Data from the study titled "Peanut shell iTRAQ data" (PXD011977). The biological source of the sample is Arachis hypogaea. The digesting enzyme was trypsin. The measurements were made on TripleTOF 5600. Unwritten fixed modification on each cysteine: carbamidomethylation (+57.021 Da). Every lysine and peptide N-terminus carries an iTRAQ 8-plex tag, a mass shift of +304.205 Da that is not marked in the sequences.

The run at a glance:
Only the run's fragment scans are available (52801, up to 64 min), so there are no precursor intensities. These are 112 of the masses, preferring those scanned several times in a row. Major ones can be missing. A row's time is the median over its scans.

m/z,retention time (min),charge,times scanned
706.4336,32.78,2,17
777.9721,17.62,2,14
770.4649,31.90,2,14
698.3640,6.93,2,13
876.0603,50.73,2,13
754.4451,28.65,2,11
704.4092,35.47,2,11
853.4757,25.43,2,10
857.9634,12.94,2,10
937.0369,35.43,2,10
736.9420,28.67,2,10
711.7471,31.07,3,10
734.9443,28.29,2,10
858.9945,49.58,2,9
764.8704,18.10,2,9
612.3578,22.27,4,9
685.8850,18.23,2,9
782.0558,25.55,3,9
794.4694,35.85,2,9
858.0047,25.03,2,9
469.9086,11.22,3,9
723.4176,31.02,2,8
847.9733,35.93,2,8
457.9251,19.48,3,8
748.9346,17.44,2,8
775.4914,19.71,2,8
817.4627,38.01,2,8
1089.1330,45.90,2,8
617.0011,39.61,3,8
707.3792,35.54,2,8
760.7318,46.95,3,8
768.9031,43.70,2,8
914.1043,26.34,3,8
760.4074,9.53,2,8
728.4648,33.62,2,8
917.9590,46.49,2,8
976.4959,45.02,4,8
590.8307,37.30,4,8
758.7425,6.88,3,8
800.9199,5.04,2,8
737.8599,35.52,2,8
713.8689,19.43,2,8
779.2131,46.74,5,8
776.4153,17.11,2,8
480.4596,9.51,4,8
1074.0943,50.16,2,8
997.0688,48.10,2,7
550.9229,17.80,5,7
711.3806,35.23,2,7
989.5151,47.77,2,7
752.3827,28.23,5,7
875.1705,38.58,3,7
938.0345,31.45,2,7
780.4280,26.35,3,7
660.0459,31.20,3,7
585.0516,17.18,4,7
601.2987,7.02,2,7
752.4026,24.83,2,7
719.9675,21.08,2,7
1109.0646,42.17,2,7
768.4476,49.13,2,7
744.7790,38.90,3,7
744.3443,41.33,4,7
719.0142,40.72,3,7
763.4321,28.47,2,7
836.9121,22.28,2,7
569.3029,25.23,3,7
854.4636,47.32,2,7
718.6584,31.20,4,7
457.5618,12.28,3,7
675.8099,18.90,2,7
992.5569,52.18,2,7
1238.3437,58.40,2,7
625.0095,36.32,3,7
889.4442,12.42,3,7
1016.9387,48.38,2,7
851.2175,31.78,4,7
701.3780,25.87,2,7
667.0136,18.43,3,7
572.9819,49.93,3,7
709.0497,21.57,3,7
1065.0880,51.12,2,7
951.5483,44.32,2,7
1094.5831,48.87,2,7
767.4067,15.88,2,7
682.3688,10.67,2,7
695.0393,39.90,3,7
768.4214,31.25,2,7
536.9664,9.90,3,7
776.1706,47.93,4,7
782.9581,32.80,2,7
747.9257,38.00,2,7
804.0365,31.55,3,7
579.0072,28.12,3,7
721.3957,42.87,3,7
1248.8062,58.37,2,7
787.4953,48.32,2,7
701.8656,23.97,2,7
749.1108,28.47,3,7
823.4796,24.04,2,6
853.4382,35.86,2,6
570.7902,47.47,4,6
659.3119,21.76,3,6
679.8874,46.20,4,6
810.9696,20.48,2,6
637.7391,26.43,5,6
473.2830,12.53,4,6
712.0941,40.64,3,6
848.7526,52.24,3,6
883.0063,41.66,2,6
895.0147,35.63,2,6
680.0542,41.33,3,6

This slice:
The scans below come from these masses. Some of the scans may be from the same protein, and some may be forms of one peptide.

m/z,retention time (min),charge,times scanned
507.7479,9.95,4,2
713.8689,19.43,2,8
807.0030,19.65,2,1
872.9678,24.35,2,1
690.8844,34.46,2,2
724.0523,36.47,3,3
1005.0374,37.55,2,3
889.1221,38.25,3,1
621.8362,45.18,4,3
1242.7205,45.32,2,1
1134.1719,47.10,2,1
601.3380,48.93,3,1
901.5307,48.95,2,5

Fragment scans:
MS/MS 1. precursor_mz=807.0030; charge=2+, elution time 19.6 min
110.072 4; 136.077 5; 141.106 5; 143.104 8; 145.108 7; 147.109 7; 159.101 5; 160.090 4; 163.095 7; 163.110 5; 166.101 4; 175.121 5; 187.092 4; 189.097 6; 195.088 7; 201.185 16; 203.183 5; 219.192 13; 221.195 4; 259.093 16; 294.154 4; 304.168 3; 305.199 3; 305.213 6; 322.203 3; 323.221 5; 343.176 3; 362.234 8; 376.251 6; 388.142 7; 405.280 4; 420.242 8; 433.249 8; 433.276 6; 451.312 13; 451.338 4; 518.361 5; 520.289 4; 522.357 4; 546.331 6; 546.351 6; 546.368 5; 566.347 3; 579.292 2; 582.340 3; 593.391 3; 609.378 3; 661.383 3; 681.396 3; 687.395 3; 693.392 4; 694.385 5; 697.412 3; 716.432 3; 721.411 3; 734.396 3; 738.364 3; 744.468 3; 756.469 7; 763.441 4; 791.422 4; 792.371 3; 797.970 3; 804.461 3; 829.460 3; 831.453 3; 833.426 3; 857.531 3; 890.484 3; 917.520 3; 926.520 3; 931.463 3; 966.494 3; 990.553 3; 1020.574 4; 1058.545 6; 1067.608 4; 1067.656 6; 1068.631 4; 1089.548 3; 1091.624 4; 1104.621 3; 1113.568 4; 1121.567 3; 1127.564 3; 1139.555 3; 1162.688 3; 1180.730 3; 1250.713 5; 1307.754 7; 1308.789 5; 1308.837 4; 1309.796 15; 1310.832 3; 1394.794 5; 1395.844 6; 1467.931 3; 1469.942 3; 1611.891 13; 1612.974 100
Fragment assignments: 451.312 y1 | 362.234 b1 | 756.469 y4 | 433.276 b2 | 1067.656 y7 | 305.213 intact tag | 546.351 b3 | 136.077 immonium Y | 518.361 a3 | 522.357 y2 | 1091.624 b8 | 405.280 a2 | 593.391 y3 | 744.468 b5 | 857.531 b6 | 1162.688 b9 | 1180.730 y8
Peptide call: GALPTIYAAK (confidence 90%)
Source protein: Small-subunit processome Utp12 domain-containing protein (Ahy_B01g055602, A0A445AWR4)

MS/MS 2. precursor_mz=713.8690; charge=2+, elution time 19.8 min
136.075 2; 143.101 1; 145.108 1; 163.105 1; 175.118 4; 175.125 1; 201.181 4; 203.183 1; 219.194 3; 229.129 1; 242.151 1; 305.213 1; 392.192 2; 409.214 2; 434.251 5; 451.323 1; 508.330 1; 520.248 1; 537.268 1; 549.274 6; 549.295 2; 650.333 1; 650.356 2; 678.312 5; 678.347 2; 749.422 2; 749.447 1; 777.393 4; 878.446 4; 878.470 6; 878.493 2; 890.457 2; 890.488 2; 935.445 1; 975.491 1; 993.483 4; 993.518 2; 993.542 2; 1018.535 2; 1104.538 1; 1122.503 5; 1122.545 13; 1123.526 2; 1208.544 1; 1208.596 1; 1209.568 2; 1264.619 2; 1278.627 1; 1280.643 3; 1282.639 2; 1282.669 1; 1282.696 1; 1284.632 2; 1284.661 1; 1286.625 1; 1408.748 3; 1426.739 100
Fragment assignments: 1426.739 prec | 878.470 y7 | 549.274 b2 | 434.251 b1 | 678.312 b3 | 993.483 y8 | 777.393 b4 | 175.118 y1 | 650.356 y5 | 1018.535 b6 | 890.488 b5 | 136.075 immonium Y | 749.422 y6 | 392.192 y3-NH3 | 409.214 y3 | 537.268 y4 | 229.129 y2-NH3 | 975.491 y8-H2O | 650.333 a3 | 520.248 y4-NH3
Peptide call: EDEVLQYAR (confidence 99%)
Source protein: ATP citrate synthase (Ahy_A05g025243, A0A445D8E6)

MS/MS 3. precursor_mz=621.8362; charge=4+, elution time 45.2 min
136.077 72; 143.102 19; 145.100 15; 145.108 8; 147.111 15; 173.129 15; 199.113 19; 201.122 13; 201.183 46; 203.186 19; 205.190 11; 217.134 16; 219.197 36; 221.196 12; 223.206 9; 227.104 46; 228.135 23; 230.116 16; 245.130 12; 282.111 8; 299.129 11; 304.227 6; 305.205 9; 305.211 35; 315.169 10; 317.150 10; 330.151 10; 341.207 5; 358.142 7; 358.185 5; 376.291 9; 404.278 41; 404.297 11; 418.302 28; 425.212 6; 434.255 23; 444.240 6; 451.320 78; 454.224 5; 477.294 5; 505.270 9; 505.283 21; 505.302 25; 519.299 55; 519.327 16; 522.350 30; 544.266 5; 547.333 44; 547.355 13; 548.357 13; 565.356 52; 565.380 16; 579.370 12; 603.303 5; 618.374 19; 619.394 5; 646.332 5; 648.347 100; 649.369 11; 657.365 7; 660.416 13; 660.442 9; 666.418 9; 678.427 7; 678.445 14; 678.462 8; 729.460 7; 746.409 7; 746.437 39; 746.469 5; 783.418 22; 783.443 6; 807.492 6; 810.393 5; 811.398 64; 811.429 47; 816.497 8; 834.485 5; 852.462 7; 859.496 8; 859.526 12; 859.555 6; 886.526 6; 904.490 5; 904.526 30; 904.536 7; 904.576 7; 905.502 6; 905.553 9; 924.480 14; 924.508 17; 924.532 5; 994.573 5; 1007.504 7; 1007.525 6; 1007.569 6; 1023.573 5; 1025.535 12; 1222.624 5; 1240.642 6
Fragment assignments: 648.347 b3 | 451.320 y1 | 136.077 immonium Y | 519.299 b2 | 565.356 y2 | 811.429 b4 | 404.278 b1 | 305.211 intact tag | 783.418 a4 | 924.508 b5 | 678.445 y3 | 1025.535 b6 | 376.291 a1 | 904.536 y5 | 886.526 y5-H2O | 807.492 y4 | 1007.525 b6-H2O | 1240.642 b8 | 1222.624 b8-H2O
Peptide call: VDEYITQSLNLPEINK (confidence 99%)
Source protein: S-(hydroxymethyl)glutathione dehydrogenase (Ahy_B02g058895, A0A445AFM7)

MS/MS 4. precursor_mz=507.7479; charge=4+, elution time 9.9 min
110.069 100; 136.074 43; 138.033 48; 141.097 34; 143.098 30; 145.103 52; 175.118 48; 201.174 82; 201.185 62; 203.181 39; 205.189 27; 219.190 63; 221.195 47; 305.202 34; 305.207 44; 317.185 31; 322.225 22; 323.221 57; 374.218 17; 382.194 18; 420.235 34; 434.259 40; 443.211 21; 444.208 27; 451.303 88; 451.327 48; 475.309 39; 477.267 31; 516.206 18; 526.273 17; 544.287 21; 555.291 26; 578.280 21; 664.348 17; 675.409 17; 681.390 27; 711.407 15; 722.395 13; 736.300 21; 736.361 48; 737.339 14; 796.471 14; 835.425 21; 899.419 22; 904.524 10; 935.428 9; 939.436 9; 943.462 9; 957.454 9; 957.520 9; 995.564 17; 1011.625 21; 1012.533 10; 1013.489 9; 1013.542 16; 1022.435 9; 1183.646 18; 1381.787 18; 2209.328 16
Fragment assignments: no assignments
Peptide call: unidentified

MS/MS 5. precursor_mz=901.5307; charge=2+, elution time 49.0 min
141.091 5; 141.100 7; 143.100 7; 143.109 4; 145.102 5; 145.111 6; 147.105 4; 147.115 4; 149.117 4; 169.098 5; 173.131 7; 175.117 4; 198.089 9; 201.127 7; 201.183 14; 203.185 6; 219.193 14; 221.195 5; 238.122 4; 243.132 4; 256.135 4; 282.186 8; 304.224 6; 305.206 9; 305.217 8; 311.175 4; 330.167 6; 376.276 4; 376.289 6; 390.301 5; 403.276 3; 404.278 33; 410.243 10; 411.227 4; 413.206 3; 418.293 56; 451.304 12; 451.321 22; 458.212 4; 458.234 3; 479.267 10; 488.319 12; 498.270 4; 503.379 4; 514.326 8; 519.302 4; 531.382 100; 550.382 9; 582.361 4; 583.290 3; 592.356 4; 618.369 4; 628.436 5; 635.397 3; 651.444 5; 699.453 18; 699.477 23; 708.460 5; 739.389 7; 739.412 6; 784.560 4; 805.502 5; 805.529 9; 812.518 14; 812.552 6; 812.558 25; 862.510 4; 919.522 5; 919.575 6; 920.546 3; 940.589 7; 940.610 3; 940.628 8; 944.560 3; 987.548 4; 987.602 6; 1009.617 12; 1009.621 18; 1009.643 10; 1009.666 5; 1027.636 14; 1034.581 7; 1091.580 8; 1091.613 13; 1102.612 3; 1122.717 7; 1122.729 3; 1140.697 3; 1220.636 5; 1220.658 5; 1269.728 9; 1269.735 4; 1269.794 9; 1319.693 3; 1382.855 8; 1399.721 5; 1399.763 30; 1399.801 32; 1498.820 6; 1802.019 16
Fragment assignments: 404.278 b1 | 451.321 y1 | 1802.019 prec | 812.518 b5-H2O | 376.289 a1 | 1220.658 b8 | 618.369 b3 | 519.302 b2 | 582.361 y2 | 944.560 b6
Peptide call: VDVVLNEFMK (confidence 90%)
Source protein: (+)-neomenthol dehydrogenase (Ahy_A02g009450, A0A445EH16)

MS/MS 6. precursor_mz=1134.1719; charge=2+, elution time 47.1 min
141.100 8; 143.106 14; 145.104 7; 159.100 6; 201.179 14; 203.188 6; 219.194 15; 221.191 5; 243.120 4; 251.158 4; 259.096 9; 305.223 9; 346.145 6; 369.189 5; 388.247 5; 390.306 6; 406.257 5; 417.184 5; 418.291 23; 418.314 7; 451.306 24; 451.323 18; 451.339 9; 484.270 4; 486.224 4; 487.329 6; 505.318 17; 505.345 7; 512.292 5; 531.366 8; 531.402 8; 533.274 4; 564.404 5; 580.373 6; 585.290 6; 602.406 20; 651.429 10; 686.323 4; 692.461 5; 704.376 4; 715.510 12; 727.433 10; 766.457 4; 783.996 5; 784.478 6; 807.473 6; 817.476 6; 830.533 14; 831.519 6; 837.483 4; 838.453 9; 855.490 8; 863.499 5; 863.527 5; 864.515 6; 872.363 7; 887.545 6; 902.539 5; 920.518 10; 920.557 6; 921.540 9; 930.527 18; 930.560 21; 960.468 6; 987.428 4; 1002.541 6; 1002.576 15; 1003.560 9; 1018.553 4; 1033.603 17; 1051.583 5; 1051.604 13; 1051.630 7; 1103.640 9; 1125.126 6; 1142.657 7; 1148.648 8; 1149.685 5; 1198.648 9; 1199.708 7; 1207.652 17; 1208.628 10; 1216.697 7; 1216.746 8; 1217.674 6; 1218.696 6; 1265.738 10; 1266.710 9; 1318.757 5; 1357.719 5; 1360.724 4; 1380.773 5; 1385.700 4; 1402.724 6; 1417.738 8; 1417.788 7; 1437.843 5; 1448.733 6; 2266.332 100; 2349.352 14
Fragment assignments: 418.291 b1 | 602.406 b3 | 451.323 y1 | 1033.603 y6-H2O | 1002.576 b7 | 830.533 b5 | 1051.604 y6 | 715.510 b4 | 1265.738 y8 | 727.433 y3 | 1103.640 b8 | 838.453 y4-NH3 | 855.490 y4 | 1216.697 b9 | 390.306 a1 | 887.545 b6 | 1380.773 y9 | 837.483 y4-H2O
Peptide call: LLALDGN(+0.98)TLPVQFEK (confidence 90%)
Source protein: Uncharacterized protein (Ahy_A01g004182, A0A445EVJ7)

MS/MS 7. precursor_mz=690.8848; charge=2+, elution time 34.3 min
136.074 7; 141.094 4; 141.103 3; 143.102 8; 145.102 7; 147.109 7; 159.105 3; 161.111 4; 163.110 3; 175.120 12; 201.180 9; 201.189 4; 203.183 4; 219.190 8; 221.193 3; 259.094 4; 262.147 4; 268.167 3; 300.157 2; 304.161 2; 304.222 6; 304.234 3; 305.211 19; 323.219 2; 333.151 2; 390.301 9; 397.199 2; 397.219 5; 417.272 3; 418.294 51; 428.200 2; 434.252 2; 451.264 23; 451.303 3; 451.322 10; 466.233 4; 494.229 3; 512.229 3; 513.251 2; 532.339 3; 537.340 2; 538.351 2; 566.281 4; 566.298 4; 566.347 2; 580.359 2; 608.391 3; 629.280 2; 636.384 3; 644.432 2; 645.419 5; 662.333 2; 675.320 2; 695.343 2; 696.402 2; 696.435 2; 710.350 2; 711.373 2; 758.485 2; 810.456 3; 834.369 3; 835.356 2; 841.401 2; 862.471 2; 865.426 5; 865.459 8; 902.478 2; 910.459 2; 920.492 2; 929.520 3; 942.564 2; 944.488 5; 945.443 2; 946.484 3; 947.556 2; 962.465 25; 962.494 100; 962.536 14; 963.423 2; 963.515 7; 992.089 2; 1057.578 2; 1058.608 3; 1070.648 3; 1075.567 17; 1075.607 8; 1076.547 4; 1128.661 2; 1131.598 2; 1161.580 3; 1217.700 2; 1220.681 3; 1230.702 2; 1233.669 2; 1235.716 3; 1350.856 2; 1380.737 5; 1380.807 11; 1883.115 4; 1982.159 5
Fragment assignments: no assignments
Peptide call: unassigned

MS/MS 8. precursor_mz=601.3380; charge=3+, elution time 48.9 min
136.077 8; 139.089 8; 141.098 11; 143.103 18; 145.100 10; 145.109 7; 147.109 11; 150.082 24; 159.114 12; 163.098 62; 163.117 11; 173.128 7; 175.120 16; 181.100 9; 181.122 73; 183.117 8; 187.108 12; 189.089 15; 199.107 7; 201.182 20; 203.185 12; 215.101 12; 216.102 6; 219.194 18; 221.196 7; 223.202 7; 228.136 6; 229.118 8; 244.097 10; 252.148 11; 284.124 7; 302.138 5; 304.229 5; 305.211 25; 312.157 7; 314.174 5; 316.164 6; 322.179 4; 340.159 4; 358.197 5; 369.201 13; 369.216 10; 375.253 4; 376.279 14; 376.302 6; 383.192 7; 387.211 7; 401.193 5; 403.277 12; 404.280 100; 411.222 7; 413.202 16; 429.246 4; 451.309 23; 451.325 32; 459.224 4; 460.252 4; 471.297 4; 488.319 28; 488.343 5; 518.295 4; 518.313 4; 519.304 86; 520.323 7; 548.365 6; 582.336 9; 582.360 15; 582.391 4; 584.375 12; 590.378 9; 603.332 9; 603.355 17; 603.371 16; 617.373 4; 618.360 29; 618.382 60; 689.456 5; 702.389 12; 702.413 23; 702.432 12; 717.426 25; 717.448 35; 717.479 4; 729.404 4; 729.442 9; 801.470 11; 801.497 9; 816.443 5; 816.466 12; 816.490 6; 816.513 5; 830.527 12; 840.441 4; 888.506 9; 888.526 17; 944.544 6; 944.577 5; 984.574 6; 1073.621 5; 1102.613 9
Same neutral mass as scan 5, at another charge and at about the same time. Shared peaks include scan 5's b1, b2, b3, b6, y1 and y2.
Fragment assignments: 404.280 b1 | 519.304 b2 | 618.382 b3 | 717.448 b4 | 451.325 y1 | 305.211 intact tag | 582.360 y2 | 376.279 a1 | 830.527 b5 | 590.378 a3 | 689.456 a4 | 944.577 b6 | 314.174 DVV internal | 1073.621 b7
Peptide call: VDVVLNEFMK (confidence 99%)
Source protein: (+)-neomenthol dehydrogenase (Ahy_A02g009450, A0A445EH16)

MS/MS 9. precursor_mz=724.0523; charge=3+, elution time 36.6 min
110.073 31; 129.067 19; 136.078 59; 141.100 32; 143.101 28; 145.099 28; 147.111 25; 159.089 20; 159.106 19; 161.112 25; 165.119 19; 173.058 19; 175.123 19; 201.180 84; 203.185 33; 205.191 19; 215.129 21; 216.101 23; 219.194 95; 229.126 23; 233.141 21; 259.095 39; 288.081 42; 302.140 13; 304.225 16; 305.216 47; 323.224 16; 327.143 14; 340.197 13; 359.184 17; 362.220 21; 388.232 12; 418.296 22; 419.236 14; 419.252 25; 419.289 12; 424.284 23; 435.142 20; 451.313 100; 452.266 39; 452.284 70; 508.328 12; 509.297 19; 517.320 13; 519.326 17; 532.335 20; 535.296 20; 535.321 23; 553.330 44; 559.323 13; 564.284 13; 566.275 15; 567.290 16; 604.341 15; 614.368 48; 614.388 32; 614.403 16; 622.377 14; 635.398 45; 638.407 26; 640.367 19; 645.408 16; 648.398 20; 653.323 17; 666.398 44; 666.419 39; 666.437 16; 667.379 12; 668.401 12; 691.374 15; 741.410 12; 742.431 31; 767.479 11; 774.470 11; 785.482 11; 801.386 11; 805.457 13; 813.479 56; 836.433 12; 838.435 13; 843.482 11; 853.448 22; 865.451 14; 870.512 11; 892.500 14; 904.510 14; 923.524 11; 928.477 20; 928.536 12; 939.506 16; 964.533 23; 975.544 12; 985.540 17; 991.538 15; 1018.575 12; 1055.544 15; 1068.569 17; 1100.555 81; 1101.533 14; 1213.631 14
Fragment assignments: 451.313 y1 | 1100.555 b7 | 452.284 b1 | 136.078 immonium Y | 813.479 b4 | 305.216 intact tag | 553.330 b2 | 288.081 DGD internal | 666.419 b3 | 614.388 y2 | 742.431 y3 | 638.407 a3 | 535.321 b2-H2O | 424.284 a1 | 648.398 b3-H2O | 985.540 b6 | 939.506 y5-H2O | 1213.631 b8 | 870.512 y4 | 785.482 a4
Peptide call: FTLFDGDISQQYK (confidence 99%)
Source protein: Bet v I/Major latex protein domain-containing protein (Ahy_B08g090121, A0A444XZI9)

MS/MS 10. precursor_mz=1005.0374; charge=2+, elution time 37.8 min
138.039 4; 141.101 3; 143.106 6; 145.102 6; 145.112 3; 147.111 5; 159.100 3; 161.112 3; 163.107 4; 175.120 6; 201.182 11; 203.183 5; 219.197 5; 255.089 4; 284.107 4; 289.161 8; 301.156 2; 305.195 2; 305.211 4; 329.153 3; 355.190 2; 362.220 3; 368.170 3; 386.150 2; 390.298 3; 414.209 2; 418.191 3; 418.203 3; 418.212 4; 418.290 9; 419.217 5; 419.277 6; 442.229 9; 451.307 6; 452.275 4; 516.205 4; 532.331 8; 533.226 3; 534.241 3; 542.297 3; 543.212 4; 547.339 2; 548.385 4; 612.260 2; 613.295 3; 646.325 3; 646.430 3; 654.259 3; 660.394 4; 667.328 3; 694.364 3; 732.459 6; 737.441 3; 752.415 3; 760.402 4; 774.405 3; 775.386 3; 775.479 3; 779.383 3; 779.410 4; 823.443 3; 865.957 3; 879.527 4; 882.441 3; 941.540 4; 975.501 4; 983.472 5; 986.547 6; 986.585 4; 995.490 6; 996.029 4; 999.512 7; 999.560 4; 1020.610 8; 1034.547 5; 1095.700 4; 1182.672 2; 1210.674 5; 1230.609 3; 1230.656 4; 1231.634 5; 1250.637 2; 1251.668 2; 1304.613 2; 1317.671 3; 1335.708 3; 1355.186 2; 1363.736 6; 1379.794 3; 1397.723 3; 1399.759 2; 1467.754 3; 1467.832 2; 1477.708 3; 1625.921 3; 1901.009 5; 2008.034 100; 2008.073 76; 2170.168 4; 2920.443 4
Fragment assignments: 418.290 b1 | 532.331 b2 | 289.161 y2 | 175.120 y1 | 1363.736 b10 | 1034.547 y9 | 305.211 intact tag | 1230.656 y11 | 996.029 prec-H2O++ | 516.205 y4-NH3 | 779.410 b4 | 418.203 y3 | 533.226 y4 | 1477.708 y13 | 646.325 y5 | 390.298 a1 | 1317.671 y12 | 1250.637 b9
Peptide call: LNCSPVGAFIIDENR (confidence 90%)
Source protein: Uncharacterized protein (Ahy_A01g004182, A0A445EVJ7)

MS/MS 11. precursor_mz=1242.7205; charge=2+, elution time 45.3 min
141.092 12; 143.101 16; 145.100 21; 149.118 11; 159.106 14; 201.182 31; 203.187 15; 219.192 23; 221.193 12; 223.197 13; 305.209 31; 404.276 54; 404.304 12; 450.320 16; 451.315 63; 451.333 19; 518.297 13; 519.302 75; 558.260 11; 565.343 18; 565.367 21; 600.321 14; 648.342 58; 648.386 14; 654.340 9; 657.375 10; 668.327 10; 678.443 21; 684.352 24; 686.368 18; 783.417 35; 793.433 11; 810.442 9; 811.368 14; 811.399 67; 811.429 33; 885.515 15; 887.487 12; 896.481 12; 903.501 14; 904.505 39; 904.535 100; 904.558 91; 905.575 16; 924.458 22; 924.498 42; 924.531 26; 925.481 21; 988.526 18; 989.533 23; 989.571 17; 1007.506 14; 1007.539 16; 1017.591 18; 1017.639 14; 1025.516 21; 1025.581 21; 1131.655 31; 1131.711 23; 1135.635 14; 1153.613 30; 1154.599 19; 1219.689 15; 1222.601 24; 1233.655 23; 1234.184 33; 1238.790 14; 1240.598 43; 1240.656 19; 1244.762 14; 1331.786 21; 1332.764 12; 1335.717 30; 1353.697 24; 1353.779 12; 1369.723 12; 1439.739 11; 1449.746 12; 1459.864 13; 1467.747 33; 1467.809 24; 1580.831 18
Same neutral mass as scan 3, in a different charge state and at about the same time. The peaks in common include that scan's b2, b3, b5, b8, y1, y2, y3 and y5.
Fragment assignments: 904.535 y5 | 519.302 b2 | 811.399 b4 | 451.315 y1 | 648.342 b3 | 404.276 b1 | 924.498 b5 | 783.417 a4 | 1234.184 prec-NH3++ | 1467.747 b10 | 305.209 intact tag | 1131.655 y7 | 1153.613 b7 | 1335.717 b9-H2O | 1353.697 b9 | 1222.601 b8-H2O | 565.367 y2 | 1331.786 y9 | 678.443 y3 | 1240.656 b8 | 1580.831 b11 | 1007.539 b6-H2O | 1244.762 y8 | 1017.639 y6 | 1459.864 y10 | 1449.746 b10-H2O | 657.375 y9-H2O++
Peptide call: VDEYITQSLNLPEINK (confidence 99%)
Source protein: S-(hydroxymethyl)glutathione dehydrogenase (Ahy_B02g058895, A0A445AFM7)

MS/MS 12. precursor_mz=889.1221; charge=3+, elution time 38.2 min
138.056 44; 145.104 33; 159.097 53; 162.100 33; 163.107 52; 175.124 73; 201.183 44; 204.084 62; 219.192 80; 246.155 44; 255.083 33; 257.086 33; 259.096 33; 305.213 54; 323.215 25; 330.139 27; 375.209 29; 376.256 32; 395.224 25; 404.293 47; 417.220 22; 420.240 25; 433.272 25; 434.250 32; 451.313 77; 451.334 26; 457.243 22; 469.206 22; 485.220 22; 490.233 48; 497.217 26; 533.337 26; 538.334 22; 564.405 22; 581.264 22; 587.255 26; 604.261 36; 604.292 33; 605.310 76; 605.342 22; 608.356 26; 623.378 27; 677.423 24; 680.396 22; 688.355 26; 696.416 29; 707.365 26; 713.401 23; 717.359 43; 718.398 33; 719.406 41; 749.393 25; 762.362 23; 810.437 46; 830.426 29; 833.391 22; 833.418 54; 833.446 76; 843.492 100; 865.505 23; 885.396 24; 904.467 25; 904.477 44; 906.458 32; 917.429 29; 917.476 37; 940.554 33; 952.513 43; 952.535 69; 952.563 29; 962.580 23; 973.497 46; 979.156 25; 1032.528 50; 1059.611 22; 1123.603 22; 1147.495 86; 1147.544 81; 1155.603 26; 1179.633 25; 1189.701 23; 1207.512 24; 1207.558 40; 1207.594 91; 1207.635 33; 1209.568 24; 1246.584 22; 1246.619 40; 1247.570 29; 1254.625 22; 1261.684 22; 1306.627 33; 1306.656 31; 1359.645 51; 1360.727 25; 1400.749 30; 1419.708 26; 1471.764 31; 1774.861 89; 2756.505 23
Fragment assignments: 1147.544 y10 | 605.310 b4 | 305.213 intact tag | 833.418 b6 | 1359.645 y12 | 490.233 y4 | 973.497 b8-H2O | 246.155 y2 | 717.359 y6 | 1207.558 b10 | 917.476 y8 | 604.261 y5 | 718.398 b5 | 1306.656 b11 | 830.426 y7 | 1419.708 b12 | 904.467 b7 | 433.272 b2 | 1246.584 y11
Peptide call: GAGDIDASTDVLVDDSLLNDEAR (confidence 99%)
Source protein: Cellulose synthase (Ahy_B08g089805, A0A444XYU4)

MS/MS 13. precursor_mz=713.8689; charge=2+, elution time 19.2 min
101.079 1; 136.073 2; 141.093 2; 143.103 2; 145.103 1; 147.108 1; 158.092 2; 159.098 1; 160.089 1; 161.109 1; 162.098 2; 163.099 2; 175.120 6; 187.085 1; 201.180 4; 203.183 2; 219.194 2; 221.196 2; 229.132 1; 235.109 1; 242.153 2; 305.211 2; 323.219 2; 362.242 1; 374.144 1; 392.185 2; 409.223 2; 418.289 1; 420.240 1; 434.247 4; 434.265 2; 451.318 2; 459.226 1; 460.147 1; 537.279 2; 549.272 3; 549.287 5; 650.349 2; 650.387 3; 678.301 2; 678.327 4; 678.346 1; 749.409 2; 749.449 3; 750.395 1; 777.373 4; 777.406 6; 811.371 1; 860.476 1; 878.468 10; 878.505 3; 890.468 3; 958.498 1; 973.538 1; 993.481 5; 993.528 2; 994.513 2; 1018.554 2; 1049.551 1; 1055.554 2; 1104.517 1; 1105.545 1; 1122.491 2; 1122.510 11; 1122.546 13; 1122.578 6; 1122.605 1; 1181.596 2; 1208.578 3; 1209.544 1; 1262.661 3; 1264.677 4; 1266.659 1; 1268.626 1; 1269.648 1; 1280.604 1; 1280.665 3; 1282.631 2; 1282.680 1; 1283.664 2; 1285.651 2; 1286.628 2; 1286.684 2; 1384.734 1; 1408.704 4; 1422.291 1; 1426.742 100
The same precursor as scan 2. Recurring here: that scan's b4, b5, b6, y1, y3, y4, y7 and y8.
Fragment assignments: 878.468 y7 | 175.120 y1 | 777.406 b4 | 993.481 y8 | 549.287 b2 | 434.247 b1 | 678.327 b3 | 890.468 b5 | 409.223 y3 | 537.279 y4 | 158.092 y1-NH3 | 305.211 intact tag | 136.073 immonium Y | 1181.596 b7 | 1018.554 b6 | 229.132 y2-NH3 | 860.476 y7-H2O
Peptide call: EDEVLQYAR (confidence 99%)
Source protein: ATP citrate synthase (Ahy_A05g025243, A0A445D8E6)

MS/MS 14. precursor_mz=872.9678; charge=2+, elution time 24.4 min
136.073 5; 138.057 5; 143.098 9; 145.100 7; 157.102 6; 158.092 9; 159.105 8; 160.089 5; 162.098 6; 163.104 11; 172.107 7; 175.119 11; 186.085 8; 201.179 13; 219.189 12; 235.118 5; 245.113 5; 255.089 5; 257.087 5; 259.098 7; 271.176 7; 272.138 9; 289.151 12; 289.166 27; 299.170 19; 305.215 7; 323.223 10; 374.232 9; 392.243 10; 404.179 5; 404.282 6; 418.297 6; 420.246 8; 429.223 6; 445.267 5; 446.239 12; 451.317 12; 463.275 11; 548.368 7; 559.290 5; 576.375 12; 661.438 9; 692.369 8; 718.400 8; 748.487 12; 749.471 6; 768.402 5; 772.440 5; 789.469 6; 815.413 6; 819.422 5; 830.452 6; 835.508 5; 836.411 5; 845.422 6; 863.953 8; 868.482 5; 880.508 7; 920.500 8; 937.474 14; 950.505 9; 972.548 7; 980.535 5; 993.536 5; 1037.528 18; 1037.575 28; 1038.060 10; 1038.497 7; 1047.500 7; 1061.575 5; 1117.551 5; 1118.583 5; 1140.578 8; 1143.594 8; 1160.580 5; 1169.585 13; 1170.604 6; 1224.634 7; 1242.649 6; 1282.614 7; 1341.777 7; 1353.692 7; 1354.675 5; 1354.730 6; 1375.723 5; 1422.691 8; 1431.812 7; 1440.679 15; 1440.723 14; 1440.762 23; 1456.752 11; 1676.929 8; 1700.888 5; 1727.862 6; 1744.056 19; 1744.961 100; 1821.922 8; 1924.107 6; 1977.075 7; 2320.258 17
Fragment assignments: 289.166 y2 | 937.474 y8 | 1169.585 y10 | 576.375 b3 | 1456.752 b11 | 463.275 b2 | 175.119 y1 | 392.243 b1 | 158.092 y1-NH3 | 272.138 y2-NH3 | 863.953 prec-H2O++ | 1143.594 b8 | 1353.692 y12 | 548.368 a3 | 1242.649 b9 | 445.267 b2-H2O | 980.535 b7 | 836.411 y7
Peptide call: SALMTTAYVVDNR (confidence 99%)
Source protein: Subtilisin-like protease SBT1.5 (Ahy_B02g057863, A0A445ADC0)

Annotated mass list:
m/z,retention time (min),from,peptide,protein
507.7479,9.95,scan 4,unknown,-
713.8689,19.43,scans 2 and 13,EDEVLQYAR,ATP citrate synthase (A0A445D8E6)
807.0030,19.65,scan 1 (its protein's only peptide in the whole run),GALPTIYAAK,Small-subunit processome Utp12 domain-containing protein (A0A445AWR4) (rests on one peptide)
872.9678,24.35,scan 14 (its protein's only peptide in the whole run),SALMTTAYVVDNR,Subtilisin-like protease SBT1.5 (A0A445ADC0) (rests on one peptide)
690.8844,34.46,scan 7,unknown,-
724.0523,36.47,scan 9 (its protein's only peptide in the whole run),FTLFDGDISQQYK,Bet v I/Major latex protein domain-containing protein (A0A444XZI9) (rests on one peptide)
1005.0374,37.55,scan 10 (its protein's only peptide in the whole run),LNCSPVGAFIIDENR,Uncharacterized protein (A0A445EVJ7) (rests on one peptide)
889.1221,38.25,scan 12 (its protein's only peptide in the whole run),GAGDIDASTDVLVDDSLLNDEAR,Cellulose synthase (A0A444XYU4) (rests on one peptide)
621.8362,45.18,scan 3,VDEYITQSLNLPEINK,S-(hydroxymethyl)glutathione dehydrogenase (A0A445AFM7)
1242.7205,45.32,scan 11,VDEYITQSLNLPEINK,S-(hydroxymethyl)glutathione dehydrogenase (A0A445AFM7)
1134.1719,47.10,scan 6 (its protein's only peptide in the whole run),LLALDGN(+0.98)TLPVQFEK,Uncharacterized protein (A0A445EVJ7) (rests on one peptide)
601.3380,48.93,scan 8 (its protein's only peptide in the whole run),VDVVLNEFMK,(+)-neomenthol dehydrogenase (A0A445EH16) (rests on one peptide)
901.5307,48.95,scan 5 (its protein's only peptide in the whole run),VDVVLNEFMK,(+)-neomenthol dehydrogenase (A0A445EH16) (rests on one peptide)

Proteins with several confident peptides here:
- Scans 6 and 10: 2 peptides of Uncharacterized protein (Ahy_A01g004182, A0A445EVJ7). These scans cover residues 177-191 and 194-208 of its 215 residues.